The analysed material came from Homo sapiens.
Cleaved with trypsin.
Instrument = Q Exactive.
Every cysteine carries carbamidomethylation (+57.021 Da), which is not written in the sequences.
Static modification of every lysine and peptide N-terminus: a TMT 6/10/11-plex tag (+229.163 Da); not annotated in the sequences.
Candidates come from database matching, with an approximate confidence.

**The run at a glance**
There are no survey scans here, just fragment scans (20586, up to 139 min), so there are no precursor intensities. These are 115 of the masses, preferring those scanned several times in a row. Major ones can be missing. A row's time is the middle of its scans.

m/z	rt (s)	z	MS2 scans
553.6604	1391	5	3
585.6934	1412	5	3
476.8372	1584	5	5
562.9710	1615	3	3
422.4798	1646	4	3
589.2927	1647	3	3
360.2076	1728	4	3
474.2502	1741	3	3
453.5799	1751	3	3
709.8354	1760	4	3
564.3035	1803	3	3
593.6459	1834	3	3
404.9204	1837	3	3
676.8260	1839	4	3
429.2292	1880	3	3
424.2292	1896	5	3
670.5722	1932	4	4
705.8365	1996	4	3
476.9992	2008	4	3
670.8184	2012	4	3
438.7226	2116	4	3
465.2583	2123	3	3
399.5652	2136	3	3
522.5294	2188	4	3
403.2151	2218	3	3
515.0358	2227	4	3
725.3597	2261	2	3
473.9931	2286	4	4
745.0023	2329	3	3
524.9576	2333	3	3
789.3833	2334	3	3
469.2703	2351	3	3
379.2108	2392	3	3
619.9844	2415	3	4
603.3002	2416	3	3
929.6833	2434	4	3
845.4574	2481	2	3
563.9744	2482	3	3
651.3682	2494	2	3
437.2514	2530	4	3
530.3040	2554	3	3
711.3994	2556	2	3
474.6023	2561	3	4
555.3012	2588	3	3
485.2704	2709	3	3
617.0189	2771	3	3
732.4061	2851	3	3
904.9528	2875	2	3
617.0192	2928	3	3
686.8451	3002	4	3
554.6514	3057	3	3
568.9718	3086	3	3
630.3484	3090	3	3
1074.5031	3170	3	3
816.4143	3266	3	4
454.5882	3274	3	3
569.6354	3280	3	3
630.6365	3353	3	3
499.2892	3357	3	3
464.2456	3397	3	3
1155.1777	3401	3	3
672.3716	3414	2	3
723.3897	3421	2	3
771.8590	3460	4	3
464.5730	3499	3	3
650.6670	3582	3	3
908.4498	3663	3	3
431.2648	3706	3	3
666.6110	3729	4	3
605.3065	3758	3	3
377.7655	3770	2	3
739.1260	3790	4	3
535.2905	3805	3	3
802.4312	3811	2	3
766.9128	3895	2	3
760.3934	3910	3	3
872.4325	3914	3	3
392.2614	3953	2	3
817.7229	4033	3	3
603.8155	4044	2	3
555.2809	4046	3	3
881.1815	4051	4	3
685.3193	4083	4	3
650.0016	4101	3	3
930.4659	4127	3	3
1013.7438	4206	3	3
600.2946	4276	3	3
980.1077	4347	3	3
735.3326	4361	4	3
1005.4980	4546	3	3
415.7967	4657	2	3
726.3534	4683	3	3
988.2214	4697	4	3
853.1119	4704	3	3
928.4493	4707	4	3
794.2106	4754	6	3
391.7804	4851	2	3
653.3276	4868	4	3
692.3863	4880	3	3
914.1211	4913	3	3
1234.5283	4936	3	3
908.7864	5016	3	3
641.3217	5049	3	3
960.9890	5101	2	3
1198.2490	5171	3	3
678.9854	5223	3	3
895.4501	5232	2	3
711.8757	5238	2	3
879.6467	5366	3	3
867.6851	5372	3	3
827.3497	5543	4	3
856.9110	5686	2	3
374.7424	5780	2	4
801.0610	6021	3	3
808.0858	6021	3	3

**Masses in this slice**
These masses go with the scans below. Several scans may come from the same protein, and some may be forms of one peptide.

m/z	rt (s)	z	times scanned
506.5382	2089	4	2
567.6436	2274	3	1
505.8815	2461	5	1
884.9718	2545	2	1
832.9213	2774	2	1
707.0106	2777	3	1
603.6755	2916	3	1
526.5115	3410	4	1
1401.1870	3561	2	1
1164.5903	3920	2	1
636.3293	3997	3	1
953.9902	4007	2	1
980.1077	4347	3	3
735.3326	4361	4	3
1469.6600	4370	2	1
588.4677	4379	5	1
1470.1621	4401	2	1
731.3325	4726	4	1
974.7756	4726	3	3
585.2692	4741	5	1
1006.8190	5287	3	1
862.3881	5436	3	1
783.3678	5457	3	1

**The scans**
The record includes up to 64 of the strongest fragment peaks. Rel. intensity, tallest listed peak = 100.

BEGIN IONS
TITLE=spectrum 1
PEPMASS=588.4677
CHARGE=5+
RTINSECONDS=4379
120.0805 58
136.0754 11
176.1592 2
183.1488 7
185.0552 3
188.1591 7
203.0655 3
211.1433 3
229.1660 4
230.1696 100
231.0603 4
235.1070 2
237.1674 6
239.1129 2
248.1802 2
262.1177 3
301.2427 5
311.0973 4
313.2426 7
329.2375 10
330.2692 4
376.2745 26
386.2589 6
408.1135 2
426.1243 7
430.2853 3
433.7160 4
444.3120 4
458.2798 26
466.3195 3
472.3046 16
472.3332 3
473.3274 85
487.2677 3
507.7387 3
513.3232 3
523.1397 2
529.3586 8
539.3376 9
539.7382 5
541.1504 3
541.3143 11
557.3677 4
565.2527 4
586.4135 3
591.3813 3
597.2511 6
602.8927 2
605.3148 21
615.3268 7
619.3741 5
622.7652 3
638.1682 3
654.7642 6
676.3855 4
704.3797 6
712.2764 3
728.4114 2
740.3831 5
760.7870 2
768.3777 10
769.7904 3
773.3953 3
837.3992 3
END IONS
Assignments: 230.1696 cleaved tag, 473.3274 y2+, 120.0805 F immonium, 458.2798 b2+, 376.2745 y1+, 605.3148 b3+, 472.3046 int NK, 541.3143 b3-CH4SO+, 136.0754 Y immonium, 329.2375 b1+, 768.3777 b4+, 529.3586 y5++, 183.1488 int LP-CO, 704.3797 b4-CH4SO+, 237.1674 y2++, 301.2427 a1+, 619.3741 int FNK, 740.3831 a4+, 231.0603 int DD, 444.3120 int NK-CO, 586.4135 y3+, 430.2853 a2+, 262.1177 int FN, 837.3992 b5-H3PO4+, 211.1433 int LP, 472.3332 y4++, 203.0655 int DD-CO, 602.8927 y6++
Top candidate: VEM[Oxidation]YS[Phospho]GS[Phospho]DDDDDFNKLPK
Certainty: very high, 98%
Not ruled out: none
Protein: Eukaryotic translation initiation factor 5B (EIF5B, O60841)

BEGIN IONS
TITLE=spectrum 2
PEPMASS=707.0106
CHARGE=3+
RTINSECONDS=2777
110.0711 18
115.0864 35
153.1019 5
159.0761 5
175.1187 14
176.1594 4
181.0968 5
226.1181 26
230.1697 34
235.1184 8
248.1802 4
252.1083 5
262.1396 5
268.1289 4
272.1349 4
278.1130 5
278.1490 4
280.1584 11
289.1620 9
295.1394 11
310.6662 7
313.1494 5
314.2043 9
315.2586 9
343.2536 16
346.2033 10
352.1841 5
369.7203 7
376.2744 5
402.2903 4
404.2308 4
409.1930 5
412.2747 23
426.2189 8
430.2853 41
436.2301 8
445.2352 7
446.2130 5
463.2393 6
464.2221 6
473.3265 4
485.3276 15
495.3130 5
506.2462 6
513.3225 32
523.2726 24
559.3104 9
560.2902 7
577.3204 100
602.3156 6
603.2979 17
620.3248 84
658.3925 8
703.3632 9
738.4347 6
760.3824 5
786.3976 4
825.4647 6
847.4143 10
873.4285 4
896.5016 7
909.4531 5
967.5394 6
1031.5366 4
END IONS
Assignments: 577.3204 b3+, 620.3248 y5+, 430.2853 b2+, 230.1697 cleaved tag, 513.3225 b3-CH4SO+, 226.1181 int PQ, 523.2726 y4+, 412.2747 b2-H2O+, 110.0711 H immonium, 603.2979 y5-NH3+, 343.2536 b1+, 175.1187 y1+, 295.1394 int PQS-H2O, 559.3104 b3-H2O+, 703.3632 y6-H3PO4+, 315.2586 a1+, 289.1620 y2+, 235.1184 int PH, 426.2189 y3+, 896.5016 b7-CH4SO+, 310.6662 y5++, 738.4347 b5-CH4SO+, 825.4647 b6-CH4SO+, 967.5394 b8-CH4SO+, 506.2462 y4-NH3+, 252.1083 int HN, 159.0761 int SA, 352.1841 y6-H3PO4++, 262.1396 y4++, 313.1494 int PQS, 409.1930 y3-NH3+, 446.2130 int PPHN, 1031.5366 b8+, 402.2903 a2+, 272.1349 y2-NH3+
Top candidate: LSM[Oxidation]PQSAAVSTT[Phospho]PPHNR
Certainty: high, 90%
Not ruled out: LSM[Oxidation]PQS[Phospho]AAVSTTPPHNR [very low, 5%]
Localization is not certain.
Protein: Ral GTPase-activating protein subunit beta (RALGAPB, Q86X10)

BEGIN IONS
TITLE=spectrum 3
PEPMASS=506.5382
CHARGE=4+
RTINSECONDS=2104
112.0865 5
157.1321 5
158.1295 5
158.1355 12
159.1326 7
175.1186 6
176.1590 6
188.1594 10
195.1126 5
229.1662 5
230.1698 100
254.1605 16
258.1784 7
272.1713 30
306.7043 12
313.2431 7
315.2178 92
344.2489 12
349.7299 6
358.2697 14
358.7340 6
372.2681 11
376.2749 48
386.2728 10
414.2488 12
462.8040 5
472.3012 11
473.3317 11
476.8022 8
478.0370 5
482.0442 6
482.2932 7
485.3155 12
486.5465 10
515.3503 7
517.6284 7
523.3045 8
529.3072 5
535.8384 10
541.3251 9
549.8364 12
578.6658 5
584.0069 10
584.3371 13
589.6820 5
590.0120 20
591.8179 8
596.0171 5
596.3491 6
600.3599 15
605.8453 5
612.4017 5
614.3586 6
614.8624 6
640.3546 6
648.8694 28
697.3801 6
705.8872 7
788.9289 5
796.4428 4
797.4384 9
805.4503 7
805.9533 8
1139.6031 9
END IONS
Assignments: 230.1698 cleaved tag, 315.2178 y3++, 376.2749 y1+, 648.8694 b7-H3PO4++, 254.1605 int PR, 306.7043 y3-NH3++, 414.2488 y5-H3PO4++, 549.8364 b5++, 485.3155 b4++, 372.2681 b2++, 386.2728 b1+, 541.3251 b5-NH3++, 591.8179 y8-H3PO4++, 476.8022 b4-NH3++, 482.2932 p-H3PO4++++ M+1, 515.3503 y2-NH3+, 258.1784 y2-NH3++, 482.0442 p-H3PO4++++, 614.8624 b6++ M+1, 614.3586 b6++, 349.7299 y4-H3PO4++, 612.4017 y3-NH3+, 605.8453 b6-NH3++, 112.0865 R-NH3 immonium
Top candidate: RKPEEES[Phospho]PRK
Certainty: very high, 99%
Not ruled out: none
Protein: Nuclear autoantigenic sperm protein (NASP, P49321)

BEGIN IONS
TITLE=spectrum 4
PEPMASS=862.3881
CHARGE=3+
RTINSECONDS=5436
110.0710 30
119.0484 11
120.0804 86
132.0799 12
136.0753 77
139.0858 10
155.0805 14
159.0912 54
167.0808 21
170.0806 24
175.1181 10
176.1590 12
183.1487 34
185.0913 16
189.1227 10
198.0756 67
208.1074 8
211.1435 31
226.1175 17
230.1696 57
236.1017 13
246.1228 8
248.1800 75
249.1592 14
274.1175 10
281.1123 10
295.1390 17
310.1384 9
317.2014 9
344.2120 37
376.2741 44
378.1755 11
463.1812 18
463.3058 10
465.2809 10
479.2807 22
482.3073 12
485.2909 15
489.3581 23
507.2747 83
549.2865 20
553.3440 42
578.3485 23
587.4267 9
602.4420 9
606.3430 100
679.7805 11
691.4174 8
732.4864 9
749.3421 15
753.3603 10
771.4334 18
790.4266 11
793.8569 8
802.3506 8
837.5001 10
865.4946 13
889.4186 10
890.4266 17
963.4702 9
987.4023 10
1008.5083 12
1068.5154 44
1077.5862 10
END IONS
Assignments: 606.3430 b3+, 507.2747 b2+, 136.0753 Y immonium, 230.1696 cleaved tag, 159.0912 W immonium, 1068.5154 b7+, 344.2120 b1+, 578.3485 a3+, 479.2807 a2+, 463.1812 int PSYD, 790.4266 b5+, 189.1227 y2+, 753.3603 y6+
Top candidate: NYVPSYDPSS[Phospho]PQTSQSWYLG
Certainty: low, 55%
Not ruled out: NYVPSYDPS[Phospho]SPQTSQSWYLG [very low, 10%]; NYVPSYDPSSPQTS[Phospho]QSWYLG [very low, 5%]; NYVPSYDPSSPQTSQS[Phospho]WYLG [very low, 5%]; another sequence or form [very low, 25%]
Localization is not certain.
Protein: Nuclear factor 1 B-type (NFIB, O00712), if the peptide is right

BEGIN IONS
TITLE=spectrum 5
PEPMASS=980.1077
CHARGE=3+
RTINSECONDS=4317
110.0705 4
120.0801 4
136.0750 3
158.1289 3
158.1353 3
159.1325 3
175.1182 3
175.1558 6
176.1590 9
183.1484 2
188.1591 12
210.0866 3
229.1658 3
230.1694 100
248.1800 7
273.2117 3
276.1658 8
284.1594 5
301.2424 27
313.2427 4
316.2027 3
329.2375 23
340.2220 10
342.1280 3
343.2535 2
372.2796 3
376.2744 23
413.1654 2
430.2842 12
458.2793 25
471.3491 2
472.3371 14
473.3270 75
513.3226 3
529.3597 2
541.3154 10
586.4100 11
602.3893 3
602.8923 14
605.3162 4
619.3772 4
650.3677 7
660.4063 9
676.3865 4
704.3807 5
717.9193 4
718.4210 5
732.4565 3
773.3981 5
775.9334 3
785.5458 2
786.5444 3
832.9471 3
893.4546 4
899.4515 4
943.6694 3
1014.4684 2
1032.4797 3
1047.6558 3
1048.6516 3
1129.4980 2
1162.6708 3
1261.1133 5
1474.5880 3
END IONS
Assignments: 230.1694 cleaved tag, 473.3270 y2+, 301.2424 a1+, 458.2793 b2+, 329.2375 b1+, 376.2744 y1+, 602.8923 y6++, 472.3371 y4++, 430.2842 a2+, 586.4100 y3+, 541.3154 b3-CH4SO+, 660.4063 y7++, 718.4210 y8++ M+1, 717.9193 y8++, 619.3772 int FNK, 120.0801 F immonium, 605.3162 b3+, 732.4565 int FNKL, 943.6694 y4+, 136.0750 Y immonium, 832.9471 y10++, 529.3597 y5++, 471.3491 int KL
Top candidate: VEM[Oxidation]Y[Phospho]S[Phospho]GSDDDDDFNKLPK
Certainty: very low, 35%
Not ruled out: VEM[Oxidation]YS[Phospho]GS[Phospho]DDDDDFNKLPK [very low, 35%]; VEM[Oxidation]Y[Phospho]SGS[Phospho]DDDDDFNKLPK [very low, 30%]
Localization is not certain.
Protein: Eukaryotic translation initiation factor 5B (EIF5B, O60841)

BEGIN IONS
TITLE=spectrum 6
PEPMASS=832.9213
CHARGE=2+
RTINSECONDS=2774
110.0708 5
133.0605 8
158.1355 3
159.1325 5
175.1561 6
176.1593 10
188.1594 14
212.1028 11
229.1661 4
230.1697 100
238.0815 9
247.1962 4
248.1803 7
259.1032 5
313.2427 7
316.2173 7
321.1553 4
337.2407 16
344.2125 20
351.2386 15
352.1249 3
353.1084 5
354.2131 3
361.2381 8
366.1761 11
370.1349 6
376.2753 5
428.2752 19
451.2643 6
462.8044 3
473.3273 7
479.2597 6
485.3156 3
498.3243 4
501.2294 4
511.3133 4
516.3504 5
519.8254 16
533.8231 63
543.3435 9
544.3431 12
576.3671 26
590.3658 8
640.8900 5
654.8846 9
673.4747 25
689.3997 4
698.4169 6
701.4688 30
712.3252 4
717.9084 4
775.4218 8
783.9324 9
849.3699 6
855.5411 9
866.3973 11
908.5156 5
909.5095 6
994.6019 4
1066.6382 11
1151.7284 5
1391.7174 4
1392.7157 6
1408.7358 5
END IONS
Assignments: 230.1697 cleaved tag, 533.8231 b6++, 701.4688 b2+, 673.4747 a2+, 344.2125 b1+, 1066.6382 b6+, 866.3973 y9-H3PO4+, 366.1761 int PGPN, 855.5411 b4+, 654.8846 b8++, 783.9324 p-H3PO4++, 590.3658 b7++, 133.0605 y1+, 316.2173 a1+, 479.2597 int PGPNI, 259.1032 y3-H3PO4+, 717.9084 b10-H3PO4++, 501.2294 y5-H3PO4+, 689.3997 b9-H3PO4++, 712.3252 y7-H3PO4+
Top candidate: NKPGPNIES[Phospho]GN
Certainty: very high, 99%
Not ruled out: none
Protein: Eukaryotic translation initiation factor 5B (EIF5B, O60841)

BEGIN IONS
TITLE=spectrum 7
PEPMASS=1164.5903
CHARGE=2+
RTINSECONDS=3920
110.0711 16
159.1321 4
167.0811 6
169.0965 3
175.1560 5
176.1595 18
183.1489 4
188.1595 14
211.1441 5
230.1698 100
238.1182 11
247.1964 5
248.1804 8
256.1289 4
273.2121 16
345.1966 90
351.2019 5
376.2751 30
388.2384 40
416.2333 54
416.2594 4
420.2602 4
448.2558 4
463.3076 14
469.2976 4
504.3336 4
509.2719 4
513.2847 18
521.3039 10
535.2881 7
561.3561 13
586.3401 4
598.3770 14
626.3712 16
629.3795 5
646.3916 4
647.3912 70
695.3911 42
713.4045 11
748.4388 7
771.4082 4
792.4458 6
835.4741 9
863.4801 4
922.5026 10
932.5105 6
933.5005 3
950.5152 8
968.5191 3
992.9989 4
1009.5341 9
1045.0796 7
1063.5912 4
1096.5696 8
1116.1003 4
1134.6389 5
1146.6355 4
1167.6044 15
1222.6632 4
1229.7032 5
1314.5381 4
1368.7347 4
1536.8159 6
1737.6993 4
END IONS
Assignments: 230.1698 cleaved tag, 345.1966 b1+, 647.3912 y4+, 416.2333 b2+, 695.3911 b5-H3PO4+, 388.2384 a2+, 376.2751 y1+, 513.2847 b3+, 626.3712 b4+, 1167.6044 y10+, 463.3076 y2+, 598.3770 a4+, 238.1182 int PAS-H2O, 922.5026 y7+, 835.4741 y6+, 1009.5341 y8+, 950.5152 b8-H3PO4+, 1096.5696 y9+, 748.4388 y5+, 792.4458 b6-H3PO4+, 629.3795 y4-H2O+, 1134.6389 b10-H3PO4+, 211.1441 int PI, 256.1289 int PAS, 863.4801 b7-H3PO4+, 183.1489 int PI-CO, 1063.5912 b9-H3PO4+, 169.0965 int AP
Top candidate: DAPIS[Phospho]PASIASSSSTPSSK
Certainty: low, 55%
Not ruled out: DAPISPAS[Phospho]IASSSSTPSSK [low, 40%]
Localization is not certain.
Protein: Transducin-like enhancer protein 4 (TLE4, Q04727)

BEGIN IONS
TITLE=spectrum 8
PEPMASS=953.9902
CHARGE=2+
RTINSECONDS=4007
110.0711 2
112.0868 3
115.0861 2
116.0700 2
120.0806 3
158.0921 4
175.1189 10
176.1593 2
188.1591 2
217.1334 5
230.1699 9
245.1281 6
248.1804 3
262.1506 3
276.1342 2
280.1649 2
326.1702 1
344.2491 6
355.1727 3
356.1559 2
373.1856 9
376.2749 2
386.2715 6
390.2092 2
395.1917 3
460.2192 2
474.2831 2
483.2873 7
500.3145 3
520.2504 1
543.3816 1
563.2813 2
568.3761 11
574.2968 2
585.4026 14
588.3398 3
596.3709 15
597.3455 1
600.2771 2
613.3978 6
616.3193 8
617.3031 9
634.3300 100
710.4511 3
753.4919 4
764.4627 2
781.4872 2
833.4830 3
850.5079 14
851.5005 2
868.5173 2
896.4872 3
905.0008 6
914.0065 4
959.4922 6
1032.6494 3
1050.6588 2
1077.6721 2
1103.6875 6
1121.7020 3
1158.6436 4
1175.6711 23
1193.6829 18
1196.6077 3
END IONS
Assignments: 634.3300 y5+, 1175.6711 b10-H3PO4+, 596.3709 b4-NH3+, 585.4026 a4+, 850.5079 b7-H3PO4+, 175.1189 y1+, 373.1856 y3-NH3+, 617.3031 y5-NH3+, 230.1699 cleaved tag, 616.3193 y5-H2O+, 483.2873 b3-NH3+, 613.3978 b4+, 245.1281 int PF, 386.2715 b1+, 959.4922 y8+, 905.0008 p-H3PO4++, 217.1334 int PF-CO, 158.0921 y1-NH3+, 753.4919 a6+, 120.0806 F immonium, 1196.6077 y11-H3PO4+, 588.3398 b10-H3PO4++, 710.4511 b5+, 500.3145 b3+, 262.1506 y2+, 112.0868 R-NH3 immonium, 390.2092 y3+, 764.4627 b6-NH3+, 781.4872 b6+, 276.1342 int FQ, 460.2192 int PFQS, 474.2831 b8-H3PO4++, 326.1702 int PID, 520.2504 y4-NH3+
Top candidate: RGGIPAS[Phospho]PIDPFQSR
Certainty: very high, 99%
Not ruled out: none
Protein: E3 ubiquitin-protein ligase TRIM47 (TRIM47, Q96LD4)

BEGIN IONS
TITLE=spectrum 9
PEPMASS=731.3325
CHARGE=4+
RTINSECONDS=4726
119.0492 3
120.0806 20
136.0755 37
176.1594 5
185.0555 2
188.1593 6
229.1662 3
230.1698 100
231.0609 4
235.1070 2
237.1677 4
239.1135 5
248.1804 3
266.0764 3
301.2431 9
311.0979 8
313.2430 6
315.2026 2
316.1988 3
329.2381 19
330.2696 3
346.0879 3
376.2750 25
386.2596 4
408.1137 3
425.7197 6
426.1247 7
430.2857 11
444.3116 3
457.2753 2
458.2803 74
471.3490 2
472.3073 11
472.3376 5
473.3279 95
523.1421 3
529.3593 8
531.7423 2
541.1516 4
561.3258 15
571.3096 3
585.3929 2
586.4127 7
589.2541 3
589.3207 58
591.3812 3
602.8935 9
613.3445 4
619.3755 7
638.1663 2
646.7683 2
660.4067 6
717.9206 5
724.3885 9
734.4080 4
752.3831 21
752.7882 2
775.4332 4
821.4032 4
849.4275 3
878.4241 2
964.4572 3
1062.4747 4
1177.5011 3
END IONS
Against scan 1, the neutral mass is about 16.00 Da lighter. Recurring here: that scan's b2+, y1+, y2+, y2++, y3+, y4++, y5++ and y6++. Shifted by that mass: scan 1's b3+ to 589.3207, b4+ to 752.3831.
Assignments: 230.1698 cleaved tag, 473.3279 y2+, 458.2803 b2+, 589.3207 b3+, 136.0755 Y immonium, 376.2750 y1+, 752.3831 b4+, 120.0806 F immonium, 329.2381 b1+, 561.3258 a3+, 430.2857 a2+, 472.3073 int NK, 724.3885 a4+, 301.2431 a1+, 602.8935 y6++, 529.3593 y5++, 586.4127 y3+, 619.3755 int FNK, 660.4067 y7++, 472.3376 y4++, 717.9206 y8++, 821.4032 b5-H3PO4+, 237.1677 y2++, 231.0609 int DD, 775.4332 y9++, 444.3116 int NK-CO, 571.3096 b3-H2O+, 346.0879 int DDD, 585.3929 int NKL, 878.4241 b6-H3PO4+, 471.3490 int KL
Top candidate: VEMYS[Phospho]GS[Phospho]DDDDDFNKLPK
Certainty: very high, 99%
Not ruled out: none
Protein: Eukaryotic translation initiation factor 5B (EIF5B, O60841)

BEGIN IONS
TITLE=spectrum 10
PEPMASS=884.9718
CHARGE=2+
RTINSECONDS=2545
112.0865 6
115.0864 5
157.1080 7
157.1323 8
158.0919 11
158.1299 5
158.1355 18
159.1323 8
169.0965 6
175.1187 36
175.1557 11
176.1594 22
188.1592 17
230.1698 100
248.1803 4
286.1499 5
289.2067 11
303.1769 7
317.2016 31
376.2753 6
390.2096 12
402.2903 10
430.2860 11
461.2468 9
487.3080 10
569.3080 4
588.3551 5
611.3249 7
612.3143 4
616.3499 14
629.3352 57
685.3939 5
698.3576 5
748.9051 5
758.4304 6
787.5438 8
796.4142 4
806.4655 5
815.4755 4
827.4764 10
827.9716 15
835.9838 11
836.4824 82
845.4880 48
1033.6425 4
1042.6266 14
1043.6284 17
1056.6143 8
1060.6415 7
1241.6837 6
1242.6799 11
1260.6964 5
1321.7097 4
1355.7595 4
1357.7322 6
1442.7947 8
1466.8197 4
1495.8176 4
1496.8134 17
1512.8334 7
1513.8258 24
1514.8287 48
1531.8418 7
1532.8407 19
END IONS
Assignments: 230.1698 cleaved tag, 629.3352 y7+, 175.1187 y1+, 317.2016 b1+, 1043.6284 b6-H3PO4+ M+1, 1042.6266 b6-H3PO4+, 616.3499 b4+, 390.2096 y4+, 289.2067 a1+, 835.9838 p-H3PO4++, 158.0919 y1-NH3+, 430.2860 b2+, 402.2903 a2+, 487.3080 b3+, 461.2468 y5+, 303.1769 y3+, 611.3249 y7-H2O+, 157.1080 y1-H2O+, 112.0865 R-NH3 immonium, 1241.6837 y11-H3PO4+, 698.3576 y8-H3PO4+, 588.3551 a4+, 286.1499 y3-NH3+, 612.3143 y7-NH3+
Top candidate: SLGEKS[Phospho]PAASGAR
Certainty: very high, 99%
Not ruled out: none
Protein: Surfeit locus protein 6 (SURF6, O75683)

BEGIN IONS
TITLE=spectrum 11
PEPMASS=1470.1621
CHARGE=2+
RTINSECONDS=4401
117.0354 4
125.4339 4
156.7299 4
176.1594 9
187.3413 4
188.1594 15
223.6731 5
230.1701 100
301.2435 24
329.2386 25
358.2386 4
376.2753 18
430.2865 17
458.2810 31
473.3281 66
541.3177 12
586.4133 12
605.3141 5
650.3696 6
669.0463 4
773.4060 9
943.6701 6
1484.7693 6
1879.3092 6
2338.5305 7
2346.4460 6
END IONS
Assignments: 230.1701 cleaved tag, 473.3281 y2+, 458.2810 b2+, 329.2386 b1+, 301.2435 a1+, 376.2753 y1+, 430.2865 a2+, 586.4133 y3+, 541.3177 b3-CH4SO+, 943.6701 y4+, 605.3141 b3+
Top candidate: VEM[Oxidation]YS[Phospho]GS[Phospho]DDDDDFNKLPK picked at isotope +1
Certainty: low, 50%
Not ruled out: VEM[Oxidation]Y[Phospho]S[Phospho]GSDDDDDFNKLPK picked at isotope +1 [very low, 20%]; VEM[Oxidation]Y[Phospho]SGS[Phospho]DDDDDFNKLPK picked at isotope +1 [very low, 20%]
Localization is not certain.
Protein: Eukaryotic translation initiation factor 5B (EIF5B, O60841)

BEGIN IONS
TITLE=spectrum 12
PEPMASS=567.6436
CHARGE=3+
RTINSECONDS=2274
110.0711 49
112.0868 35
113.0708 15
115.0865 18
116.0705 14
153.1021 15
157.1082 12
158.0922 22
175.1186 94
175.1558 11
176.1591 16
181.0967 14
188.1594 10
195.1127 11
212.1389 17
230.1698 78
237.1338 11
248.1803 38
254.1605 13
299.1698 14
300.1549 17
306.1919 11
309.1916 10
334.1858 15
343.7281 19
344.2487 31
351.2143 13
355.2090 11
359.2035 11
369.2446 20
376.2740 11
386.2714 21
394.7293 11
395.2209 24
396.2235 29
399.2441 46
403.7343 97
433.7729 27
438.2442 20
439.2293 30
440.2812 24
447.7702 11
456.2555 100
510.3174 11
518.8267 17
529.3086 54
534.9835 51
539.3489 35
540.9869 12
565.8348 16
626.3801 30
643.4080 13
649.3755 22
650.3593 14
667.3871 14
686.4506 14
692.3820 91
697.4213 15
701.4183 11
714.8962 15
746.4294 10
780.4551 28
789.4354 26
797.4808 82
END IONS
Assignments: 456.2555 y4+, 403.7343 y7++, 175.1186 y1+, 692.3820 y6-NH3+, 797.4808 b6-H3PO4+, 230.1698 cleaved tag, 534.9835 p-H3PO4+++, 399.2441 b6-H3PO4++, 539.3489 b3-NH3+, 112.0868 R-NH3 immonium, 439.2293 y4-NH3+, 626.3801 b4-NH3+, 789.4354 y7-NH3+, 440.2812 b2-NH3+, 395.2209 y7-NH3++, 158.0922 y1-NH3+, 386.2714 b1+, 438.2442 y4-H2O+, 697.4213 b5-NH3+, 254.1605 int PR, 643.4080 b4+, 351.2143 int PPR, 157.1082 y1-H2O+, 195.1127 int PP, 355.2090 y6++, 447.7702 b7-H3PO4++, 394.7293 y7-H2O++, 359.2035 y3+
Top candidate: RAVSAT[Phospho]PPRPPSR
Certainty: very high, 99%
Not ruled out: none
Protein: Dual E2 ubiquitin-conjugating enzyme/E3 ubiquitin-protein ligase BIRC6 (BIRC6, Q9NR09)

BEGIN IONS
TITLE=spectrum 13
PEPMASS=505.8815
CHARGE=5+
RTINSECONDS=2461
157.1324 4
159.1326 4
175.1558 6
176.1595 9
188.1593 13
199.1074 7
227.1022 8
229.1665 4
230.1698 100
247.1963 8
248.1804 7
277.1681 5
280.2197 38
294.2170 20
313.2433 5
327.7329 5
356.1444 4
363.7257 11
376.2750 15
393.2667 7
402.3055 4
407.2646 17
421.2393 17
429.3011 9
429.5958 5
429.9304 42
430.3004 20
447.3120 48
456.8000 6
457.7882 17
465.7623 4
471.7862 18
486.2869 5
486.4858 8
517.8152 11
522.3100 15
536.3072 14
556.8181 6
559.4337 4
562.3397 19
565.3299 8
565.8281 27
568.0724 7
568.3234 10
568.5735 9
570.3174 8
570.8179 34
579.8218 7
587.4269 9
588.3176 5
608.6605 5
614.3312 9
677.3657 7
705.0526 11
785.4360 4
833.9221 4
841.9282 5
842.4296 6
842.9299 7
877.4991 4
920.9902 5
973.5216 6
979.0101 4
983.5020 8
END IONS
Assignments: 230.1698 cleaved tag, 447.3120 y2+, 429.9304 y7+++, 570.8179 b6-H3PO4++, 294.2170 b1++, 562.3397 y3+, 471.7862 b4++, 407.2646 b3++, 376.2750 y1+, 536.3072 b5++, 517.8152 y5++, 587.4269 b1+, 429.3011 y2-H2O+, 486.4858 p-H3PO4^5 M+1, 677.3657 y4+, 973.5216 b10-H2O++, 920.9902 y12-H3PO4++, 486.2869 p-H3PO4^5, 588.3176 int KDD, 559.4337 a1+, 356.1444 int PEE
Top candidate: KPEEES[Phospho]PRKDDAK
Certainty: very high, 99%
Not ruled out: none
Protein: Nuclear autoantigenic sperm protein (NASP, P49321)

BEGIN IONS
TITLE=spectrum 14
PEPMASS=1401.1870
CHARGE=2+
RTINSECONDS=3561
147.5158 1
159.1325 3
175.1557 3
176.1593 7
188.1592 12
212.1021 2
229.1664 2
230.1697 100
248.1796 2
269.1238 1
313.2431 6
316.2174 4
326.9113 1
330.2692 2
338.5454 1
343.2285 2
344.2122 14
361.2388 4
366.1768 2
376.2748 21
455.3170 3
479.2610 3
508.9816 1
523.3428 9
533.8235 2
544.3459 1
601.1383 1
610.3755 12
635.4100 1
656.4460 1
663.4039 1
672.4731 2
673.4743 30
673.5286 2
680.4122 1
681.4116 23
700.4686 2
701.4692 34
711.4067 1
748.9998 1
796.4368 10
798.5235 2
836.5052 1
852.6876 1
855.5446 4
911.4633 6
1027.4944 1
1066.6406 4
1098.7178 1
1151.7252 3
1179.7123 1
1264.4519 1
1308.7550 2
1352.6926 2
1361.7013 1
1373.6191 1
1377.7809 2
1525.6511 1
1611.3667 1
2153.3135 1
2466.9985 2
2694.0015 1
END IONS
Relative to scan 6, the neutral mass is about 1136.53 Da heavier. The peaks in common include that scan's b1+, b2+, b4+ and b6+.
Assignments: 230.1697 cleaved tag, 701.4692 b2+, 673.4743 a2+, 681.4116 y4+, 376.2748 y1+, 344.2122 b1+, 610.3755 y3+, 796.4368 y5+, 523.3428 y2+, 911.4633 y6+, 316.2174 a1+, 855.5446 b4+, 1066.6406 b6+, 1151.7252 a7+, 455.3170 int KP, 479.2610 int PGPNI, 1377.7809 b9-H3PO4+, 1308.7550 b8+, 366.1768 int PGPN, 212.1021 int PN, 798.5235 b3+, 269.1238 int GPN, 1179.7123 b7+, 663.4039 y4-H2O+
Top candidate: NKPGPNIES[Phospho]GNEDDDASFK
Certainty: very high, 99%
Not ruled out: none
Protein: Eukaryotic translation initiation factor 5B (EIF5B, O60841)

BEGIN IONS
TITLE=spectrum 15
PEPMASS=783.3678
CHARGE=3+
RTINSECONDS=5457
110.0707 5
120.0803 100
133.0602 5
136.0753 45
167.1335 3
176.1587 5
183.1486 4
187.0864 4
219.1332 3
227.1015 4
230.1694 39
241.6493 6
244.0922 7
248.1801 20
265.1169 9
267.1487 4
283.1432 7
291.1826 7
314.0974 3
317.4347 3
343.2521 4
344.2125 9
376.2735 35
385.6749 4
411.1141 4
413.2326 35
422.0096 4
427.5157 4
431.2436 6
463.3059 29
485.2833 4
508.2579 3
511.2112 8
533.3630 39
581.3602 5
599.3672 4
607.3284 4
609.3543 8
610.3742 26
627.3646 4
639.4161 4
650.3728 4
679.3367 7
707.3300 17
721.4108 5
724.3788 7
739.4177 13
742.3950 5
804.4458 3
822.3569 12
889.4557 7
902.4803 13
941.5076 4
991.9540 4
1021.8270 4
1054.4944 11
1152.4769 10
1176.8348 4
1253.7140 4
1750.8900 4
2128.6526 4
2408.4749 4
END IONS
Assignments: 120.0803 F immonium, 136.0753 Y immonium, 230.1694 cleaved tag, 413.2326 b2-H3PO4+, 376.2735 y1+, 463.3059 y2+, 610.3742 y3+, 707.3300 b4+, 739.4177 y4+, 902.4803 y5+, 822.3569 b5+, 1054.4944 b8-H3PO4+, 1152.4769 b8+, 344.2125 b1+, 609.3543 b4-H3PO4+, 511.2112 b2+, 724.3788 b5-H3PO4+, 679.3367 a4+, 244.0922 int DQ, 721.4108 y4-H2O+
Top candidate: NS[Phospho]PVDQSDFFYEFSK
Certainty: very high, 99%
Not ruled out: none
Protein: Terminal uridylyltransferase 7 (TUT7, Q5VYS8)

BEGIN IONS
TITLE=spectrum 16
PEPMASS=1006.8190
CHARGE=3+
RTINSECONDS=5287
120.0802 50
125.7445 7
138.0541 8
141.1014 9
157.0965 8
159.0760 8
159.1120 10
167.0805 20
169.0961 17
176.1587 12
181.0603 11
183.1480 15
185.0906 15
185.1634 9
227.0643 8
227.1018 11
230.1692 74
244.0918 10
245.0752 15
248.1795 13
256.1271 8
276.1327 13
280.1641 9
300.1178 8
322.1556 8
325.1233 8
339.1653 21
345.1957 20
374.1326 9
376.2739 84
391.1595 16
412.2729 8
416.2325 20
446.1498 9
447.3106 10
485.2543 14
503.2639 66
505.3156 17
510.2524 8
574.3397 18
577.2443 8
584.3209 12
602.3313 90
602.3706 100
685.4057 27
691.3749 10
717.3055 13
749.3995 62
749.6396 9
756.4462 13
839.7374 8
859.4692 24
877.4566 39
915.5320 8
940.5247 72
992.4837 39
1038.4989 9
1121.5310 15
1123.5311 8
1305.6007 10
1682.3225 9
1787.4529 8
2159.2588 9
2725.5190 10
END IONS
Assignments: 602.3706 y3+, 602.3313 b4+, 376.2739 y1+, 230.1692 cleaved tag, 940.5247 y7-H3PO4+, 503.2639 b3+, 749.3995 b5+, 120.0802 F immonium, 992.4837 b7+, 877.4566 b6+, 685.4057 y4-H3PO4+, 345.1957 b1+, 167.0805 int PS-H2O, 416.2325 b2+, 574.3397 a4+, 505.3156 y2+, 391.1595 int FQD, 1121.5310 b8+, 185.0906 int PS, 245.0752 int DE, 485.2543 b3-H2O+, 756.4462 y5-H3PO4+, 276.1327 int FQ, 584.3209 b4-H2O+, 227.1018 int PE, 244.0918 int QD, 1038.4989 y7+, 446.1498 int DESN, 157.0965 int PS-CO, 227.0643 int DE-H2O, 256.1271 int PSA, 159.0760 int AS
Top candidate: DASVFQDESNMSVLDIPSAT[Phospho]PEK
Certainty: very high, 99%
Not ruled out: none
Protein: Transcription initiation factor TFIID subunit 1 (TAF1, P21675)

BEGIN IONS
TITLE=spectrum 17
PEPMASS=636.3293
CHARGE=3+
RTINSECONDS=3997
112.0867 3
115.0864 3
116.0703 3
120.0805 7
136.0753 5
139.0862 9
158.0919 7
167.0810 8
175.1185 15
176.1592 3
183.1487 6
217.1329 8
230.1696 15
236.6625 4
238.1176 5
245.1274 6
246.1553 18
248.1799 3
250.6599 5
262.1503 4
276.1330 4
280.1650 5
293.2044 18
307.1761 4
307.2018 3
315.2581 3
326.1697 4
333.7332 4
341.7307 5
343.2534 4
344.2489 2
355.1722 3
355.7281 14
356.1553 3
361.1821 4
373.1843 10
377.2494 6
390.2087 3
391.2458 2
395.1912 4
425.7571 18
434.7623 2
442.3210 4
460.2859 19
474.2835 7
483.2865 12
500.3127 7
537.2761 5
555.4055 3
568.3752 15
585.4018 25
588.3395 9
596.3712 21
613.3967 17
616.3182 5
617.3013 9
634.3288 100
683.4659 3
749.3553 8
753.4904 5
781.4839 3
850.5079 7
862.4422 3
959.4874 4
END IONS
Same neutral mass as scan 8, in a different charge state and at about the same time. Shared peaks include scan 8's b3+, b4+, b6+, y1+, y2+, y3+, y5+ and y8+.
Assignments: 634.3288 y5+, 585.4018 a4+, 596.3712 b4-NH3+, 425.7571 b7-H3PO4++, 613.3967 b4+, 230.1696 cleaved tag, 175.1185 y1+, 355.7281 b5++, 483.2865 b3-NH3+, 373.1843 y3-NH3+, 617.3013 y5-NH3+, 588.3395 b10-H3PO4++, 749.3553 y6+, 217.1329 int PF-CO, 158.0919 y1-NH3+, 474.2835 b8-H3PO4++, 120.0805 F immonium, 500.3127 b3+, 850.5079 b7-H3PO4+, 245.1274 int PF, 250.6599 b3++, 753.4904 a6+, 537.2761 y4+, 616.3182 y5-H2O+, 326.1697 int PID, 262.1503 y2+, 959.4874 y8+, 276.1330 int FQ, 390.2087 y3+, 112.0867 R-NH3 immonium, 307.2018 b4++, 862.4422 y7+, 781.4839 b6+, 391.2458 b6++
Top candidate: RGGIPAS[Phospho]PIDPFQSR
Certainty: very high, 99%
Not ruled out: none
Protein: E3 ubiquitin-protein ligase TRIM47 (TRIM47, Q96LD4)

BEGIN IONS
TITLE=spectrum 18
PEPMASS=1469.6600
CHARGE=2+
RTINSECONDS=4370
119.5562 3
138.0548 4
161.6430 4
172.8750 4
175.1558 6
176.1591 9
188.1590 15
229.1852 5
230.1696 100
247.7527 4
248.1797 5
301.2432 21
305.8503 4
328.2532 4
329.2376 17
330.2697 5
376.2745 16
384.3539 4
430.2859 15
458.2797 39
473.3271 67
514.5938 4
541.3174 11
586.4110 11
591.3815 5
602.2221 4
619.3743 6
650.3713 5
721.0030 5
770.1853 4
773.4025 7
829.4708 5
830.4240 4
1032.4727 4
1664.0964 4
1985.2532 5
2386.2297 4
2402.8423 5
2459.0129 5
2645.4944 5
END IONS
Assignments: 230.1696 cleaved tag, 473.3271 y2+, 458.2797 b2+, 301.2432 a1+, 329.2376 b1+, 376.2745 y1+, 430.2859 a2+, 541.3174 b3-CH4SO+, 586.4110 y3+, 619.3743 int FNK
Top candidate: VEM[Oxidation]YS[Phospho]GS[Phospho]DDDDDFNKLPK
Certainty: very low, 30%
Not ruled out: VEM[Oxidation]Y[Phospho]S[Phospho]GSDDDDDFNKLPK [very low, 30%]; VEM[Oxidation]Y[Phospho]SGS[Phospho]DDDDDFNKLPK [very low, 25%]
Localization is not certain.
Protein: Eukaryotic translation initiation factor 5B (EIF5B, O60841)

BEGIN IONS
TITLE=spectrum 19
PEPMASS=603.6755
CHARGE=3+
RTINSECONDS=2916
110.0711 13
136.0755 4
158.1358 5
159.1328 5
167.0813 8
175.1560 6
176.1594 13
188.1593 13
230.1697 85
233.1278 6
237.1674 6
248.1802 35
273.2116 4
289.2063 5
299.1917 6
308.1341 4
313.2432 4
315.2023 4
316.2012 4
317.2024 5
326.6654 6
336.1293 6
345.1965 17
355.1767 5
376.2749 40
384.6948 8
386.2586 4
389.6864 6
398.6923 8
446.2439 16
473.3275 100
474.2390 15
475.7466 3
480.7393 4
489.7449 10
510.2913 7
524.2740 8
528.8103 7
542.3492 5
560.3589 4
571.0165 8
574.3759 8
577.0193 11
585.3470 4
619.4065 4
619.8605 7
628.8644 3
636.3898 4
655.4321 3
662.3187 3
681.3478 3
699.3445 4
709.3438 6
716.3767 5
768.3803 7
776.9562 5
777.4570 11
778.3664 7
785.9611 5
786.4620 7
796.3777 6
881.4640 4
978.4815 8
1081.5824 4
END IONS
Assignments: 473.3275 y2+, 230.1697 cleaved tag, 376.2749 y1+, 345.1965 b1+, 446.2439 a2+, 474.2390 b2+, 571.0165 p-H3PO4+++, 528.8103 b5++, 619.8605 y6++, 237.1674 y2++, 542.3492 y3-H3PO4+, 317.2024 a1+, 619.4065 y7-H3PO4++, 585.3470 b6++, 699.3445 b4+, 655.4321 y4-H3PO4+
Top candidate: DEPQKLS[Phospho]PK
Certainty: very high, 99%
Not ruled out: none
Protein: Zinc finger protein 461 (ZNF461, Q8TAF7)

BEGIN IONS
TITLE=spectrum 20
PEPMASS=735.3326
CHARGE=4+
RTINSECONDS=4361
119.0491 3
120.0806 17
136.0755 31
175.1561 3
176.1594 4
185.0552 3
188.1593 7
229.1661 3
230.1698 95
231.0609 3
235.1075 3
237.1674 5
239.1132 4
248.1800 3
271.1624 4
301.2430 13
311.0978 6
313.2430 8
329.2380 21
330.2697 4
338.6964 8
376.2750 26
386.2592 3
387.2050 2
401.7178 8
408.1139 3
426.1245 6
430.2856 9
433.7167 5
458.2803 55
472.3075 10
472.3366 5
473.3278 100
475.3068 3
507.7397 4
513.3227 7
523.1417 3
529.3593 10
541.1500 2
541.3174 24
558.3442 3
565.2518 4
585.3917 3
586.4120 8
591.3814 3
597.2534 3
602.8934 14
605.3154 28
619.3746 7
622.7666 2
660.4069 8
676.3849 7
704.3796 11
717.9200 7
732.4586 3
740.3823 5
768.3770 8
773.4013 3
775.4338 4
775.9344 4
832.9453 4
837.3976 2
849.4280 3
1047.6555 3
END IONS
The same neutral mass as scan 1, in a different charge state and at about the same time. The peaks in common include scan 1's b4+, y1+, y2+, y2++, y3+, y4++, y5++ and y6++.
Assignments: 473.3278 y2+, 230.1698 cleaved tag, 458.2803 b2+, 136.0755 Y immonium, 605.3154 b3+, 376.2750 y1+, 541.3174 b3-CH4SO+, 329.2380 b1+, 120.0806 F immonium, 602.8934 y6++, 301.2430 a1+, 704.3796 b4-CH4SO+, 472.3075 int NK, 529.3593 y5++, 430.2856 a2+, 586.4120 y3+, 660.4069 y7++, 768.3770 b4+, 619.3746 int FNK, 717.9200 y8++, 237.1674 y2++, 740.3823 a4+, 472.3366 y4++, 775.9344 y9++ M+1, 832.9453 y10++, 775.4338 y9++, 231.0609 int DD, 585.3917 int NKL, 732.4586 int FNKL, 837.3976 b5-H3PO4+
Top candidate: VEM[Oxidation]YS[Phospho]GS[Phospho]DDDDDFNKLPK
Certainty: very high, 98%
Not ruled out: none
Protein: Eukaryotic translation initiation factor 5B (EIF5B, O60841)

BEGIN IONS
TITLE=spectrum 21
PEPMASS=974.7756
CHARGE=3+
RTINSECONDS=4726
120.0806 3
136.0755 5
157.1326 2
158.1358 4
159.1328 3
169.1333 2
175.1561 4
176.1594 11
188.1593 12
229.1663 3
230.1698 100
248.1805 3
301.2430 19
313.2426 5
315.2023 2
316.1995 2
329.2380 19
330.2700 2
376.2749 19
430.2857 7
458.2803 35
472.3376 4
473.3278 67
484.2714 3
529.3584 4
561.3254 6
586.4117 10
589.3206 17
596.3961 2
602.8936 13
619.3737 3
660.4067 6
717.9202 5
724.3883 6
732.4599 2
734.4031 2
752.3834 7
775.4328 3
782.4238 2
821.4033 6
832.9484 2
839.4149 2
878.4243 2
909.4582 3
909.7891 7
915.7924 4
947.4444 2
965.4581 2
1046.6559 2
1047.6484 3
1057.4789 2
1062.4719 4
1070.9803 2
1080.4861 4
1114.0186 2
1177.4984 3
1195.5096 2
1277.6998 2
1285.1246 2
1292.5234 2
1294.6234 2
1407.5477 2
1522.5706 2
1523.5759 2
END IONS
The same neutral mass as scan 9, in a different charge state and at about the same time. The peaks in common include scan 9's y2+, y3+, y4++, y5++, y6++, y7++, y8++ and y9++.
Assignments: 230.1698 cleaved tag, 473.3278 y2+, 458.2803 b2+, 329.2380 b1+, 301.2430 a1+, 376.2749 y1+, 589.3206 b3+, 602.8936 y6++, 586.4117 y3+, 430.2857 a2+, 752.3834 b4+, 821.4033 b5-H3PO4+, 561.3254 a3+, 724.3883 a4+, 660.4067 y7++, 717.9202 y8++, 136.0755 Y immonium, 472.3376 y4++, 529.3584 y5++, 120.0806 F immonium, 619.3737 int FNK, 775.4328 y9++, 878.4243 b6-H3PO4+, 732.4599 int FNKL, 734.4031 int DFNK, 832.9484 y10++
Top candidate: VEMYS[Phospho]GS[Phospho]DDDDDFNKLPK
Certainty: very high, 99%
Not ruled out: none
Protein: Eukaryotic translation initiation factor 5B (EIF5B, O60841)

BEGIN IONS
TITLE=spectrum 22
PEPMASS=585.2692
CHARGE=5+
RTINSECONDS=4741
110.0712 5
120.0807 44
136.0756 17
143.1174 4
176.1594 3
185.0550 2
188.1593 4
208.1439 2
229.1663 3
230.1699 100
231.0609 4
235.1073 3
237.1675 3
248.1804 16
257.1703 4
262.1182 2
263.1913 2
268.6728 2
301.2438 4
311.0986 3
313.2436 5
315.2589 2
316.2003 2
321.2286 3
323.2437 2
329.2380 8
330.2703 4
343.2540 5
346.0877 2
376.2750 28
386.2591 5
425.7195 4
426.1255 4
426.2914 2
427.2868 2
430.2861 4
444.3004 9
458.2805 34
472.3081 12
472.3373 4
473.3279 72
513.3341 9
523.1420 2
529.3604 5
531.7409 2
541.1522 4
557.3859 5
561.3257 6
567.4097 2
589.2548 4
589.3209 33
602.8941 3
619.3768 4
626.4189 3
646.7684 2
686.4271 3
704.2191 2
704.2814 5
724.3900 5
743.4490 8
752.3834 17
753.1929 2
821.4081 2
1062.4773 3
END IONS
The same neutral mass as scan 21, in a different charge state and at about the same time. The peaks in common include scan 21's b2+, b3+, b4+, y1+, y2+, y4++, y5++ and y6++.
Assignments: 230.1699 cleaved tag, 473.3279 y2+, 120.0807 F immonium, 458.2805 b2+, 589.3209 b3+, 376.2750 y1+, 136.0756 Y immonium, 752.3834 b4+, 472.3081 int NK, 329.2380 b1+, 561.3257 a3+, 529.3604 y5++, 724.3900 a4+, 430.2861 a2+, 301.2438 a1+, 619.3768 int FNK, 472.3373 y4++, 231.0609 int DD, 602.8941 y6++, 237.1675 y2++, 262.1182 int FN, 346.0877 int DDD, 821.4081 b5-H3PO4+
Top candidate: VEMYS[Phospho]GS[Phospho]DDDDDFNKLPK
Certainty: very high, 98%
Not ruled out: none
Protein: Eukaryotic translation initiation factor 5B (EIF5B, O60841)

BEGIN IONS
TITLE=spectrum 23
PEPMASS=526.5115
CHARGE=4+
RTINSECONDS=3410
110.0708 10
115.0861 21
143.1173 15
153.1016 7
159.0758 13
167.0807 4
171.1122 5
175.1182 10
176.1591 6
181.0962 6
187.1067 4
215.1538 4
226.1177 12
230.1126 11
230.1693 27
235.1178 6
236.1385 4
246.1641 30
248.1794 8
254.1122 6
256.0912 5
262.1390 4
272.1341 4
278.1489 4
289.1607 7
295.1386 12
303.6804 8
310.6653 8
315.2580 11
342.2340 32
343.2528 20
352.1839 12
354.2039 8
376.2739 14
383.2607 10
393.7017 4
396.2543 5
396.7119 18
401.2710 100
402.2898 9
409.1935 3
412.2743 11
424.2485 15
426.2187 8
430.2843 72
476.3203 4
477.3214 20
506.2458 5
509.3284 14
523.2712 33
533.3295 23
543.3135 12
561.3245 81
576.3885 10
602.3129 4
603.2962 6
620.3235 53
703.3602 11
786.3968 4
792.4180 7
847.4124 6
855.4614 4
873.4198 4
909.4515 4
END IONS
Relative to scan 2, this peptide measures about 15.99 Da lighter. Shared peaks include scan 2's b2+, y1+, y2+, y3+, y4+, y4++, y5+ and y5++. Shifted by that mass: that scan's b3+ to 561.3245.
Assignments: 561.3245 b3+, 430.2843 b2+, 620.3235 y5+, 523.2712 y4+, 230.1693 cleaved tag, 533.3295 a3+, 343.2528 b1+, 143.1173 int AV-CO, 159.0758 int SA, 543.3135 b3-H2O+, 352.1839 y6-H3PO4++, 226.1177 int PQ, 412.2743 b2-H2O+, 703.3602 y6-H3PO4+, 315.2580 a1+, 230.1126 int SAA, 110.0708 H immonium, 175.1182 y1+, 402.2898 a2+, 426.2187 y3+, 310.6653 y5++, 289.1607 y2+, 603.2962 y5-NH3+, 235.1178 int PH, 171.1122 int AV, 506.2458 y4-NH3+, 262.1390 y4++, 855.4614 b6-H2O+, 272.1341 y2-NH3+, 187.1067 int VS, 409.1935 y3-NH3+
Top candidate: LSMPQSAAVSTT[Phospho]PPHNR
Certainty: high, 95%
Not ruled out: none
Protein: Ral GTPase-activating protein subunit beta (RALGAPB, Q86X10)

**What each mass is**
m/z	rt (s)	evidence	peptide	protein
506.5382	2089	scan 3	RKPEEES[Phospho]PRK	NASP
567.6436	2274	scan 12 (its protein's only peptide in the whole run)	RAVSAT[Phospho]PPRPPSR	BIRC6 (rests on one peptide)
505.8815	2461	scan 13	KPEEES[Phospho]PRKDDAK	NASP
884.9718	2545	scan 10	SLGEKS[Phospho]PAASGAR	SURF6
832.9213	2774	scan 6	NKPGPNIES[Phospho]GN	EIF5B
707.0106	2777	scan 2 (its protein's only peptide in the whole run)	LSM[Oxidation]PQSAAVSTT[Phospho]PPHNR (site uncertain)	RALGAPB (rests on one peptide)
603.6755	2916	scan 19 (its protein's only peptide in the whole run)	DEPQKLS[Phospho]PK	ZNF461 (rests on one peptide)
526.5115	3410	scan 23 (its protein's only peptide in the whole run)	LSMPQSAAVSTT[Phospho]PPHNR	RALGAPB (rests on one peptide)
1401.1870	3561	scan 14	NKPGPNIES[Phospho]GNEDDDASFK	EIF5B
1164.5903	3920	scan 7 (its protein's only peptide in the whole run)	DAPIS[Phospho]PASIASSSSTPSSK (site uncertain)	TLE4 (rests on one peptide)
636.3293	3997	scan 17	RGGIPAS[Phospho]PIDPFQSR	TRIM47
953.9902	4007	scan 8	RGGIPAS[Phospho]PIDPFQSR	TRIM47
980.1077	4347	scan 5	VEM[Oxidation]Y[Phospho]S[Phospho]GSDDDDDFNKLPK (site uncertain)	EIF5B
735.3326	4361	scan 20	VEM[Oxidation]YS[Phospho]GS[Phospho]DDDDDFNKLPK	EIF5B
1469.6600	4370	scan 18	VEM[Oxidation]YS[Phospho]GS[Phospho]DDDDDFNKLPK (site uncertain)	EIF5B
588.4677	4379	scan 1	VEM[Oxidation]YS[Phospho]GS[Phospho]DDDDDFNKLPK	EIF5B
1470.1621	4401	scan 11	VEM[Oxidation]YS[Phospho]GS[Phospho]DDDDDFNKLPK picked at isotope +1 (site uncertain)	EIF5B
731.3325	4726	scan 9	VEMYS[Phospho]GS[Phospho]DDDDDFNKLPK	EIF5B
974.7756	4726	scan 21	VEMYS[Phospho]GS[Phospho]DDDDDFNKLPK	EIF5B
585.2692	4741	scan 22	VEMYS[Phospho]GS[Phospho]DDDDDFNKLPK	EIF5B
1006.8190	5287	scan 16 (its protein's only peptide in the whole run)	DASVFQDESNMSVLDIPSAT[Phospho]PEK	TAF1 (rests on one peptide)
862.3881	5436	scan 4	NYVPSYDPSS[Phospho]PQTSQSWYLG (uncertain)	NFIB, if the peptide is right
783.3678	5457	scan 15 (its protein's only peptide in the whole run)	NS[Phospho]PVDQSDFFYEFSK	TUT7 (rests on one peptide)

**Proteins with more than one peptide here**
- Scans 1, 5, 6, 9, 11, 14, 18, 20, 21 and 22: 3 peptides of Eukaryotic translation initiation factor 5B (EIF5B, O60841). These scans cover residues 131-148 and 206-224 of its 1220 residues.
- Scans 3 and 13: 2 peptides of Nuclear autoantigenic sperm protein (NASP, P49321). These scans cover residues 720-733 of its 788 residues.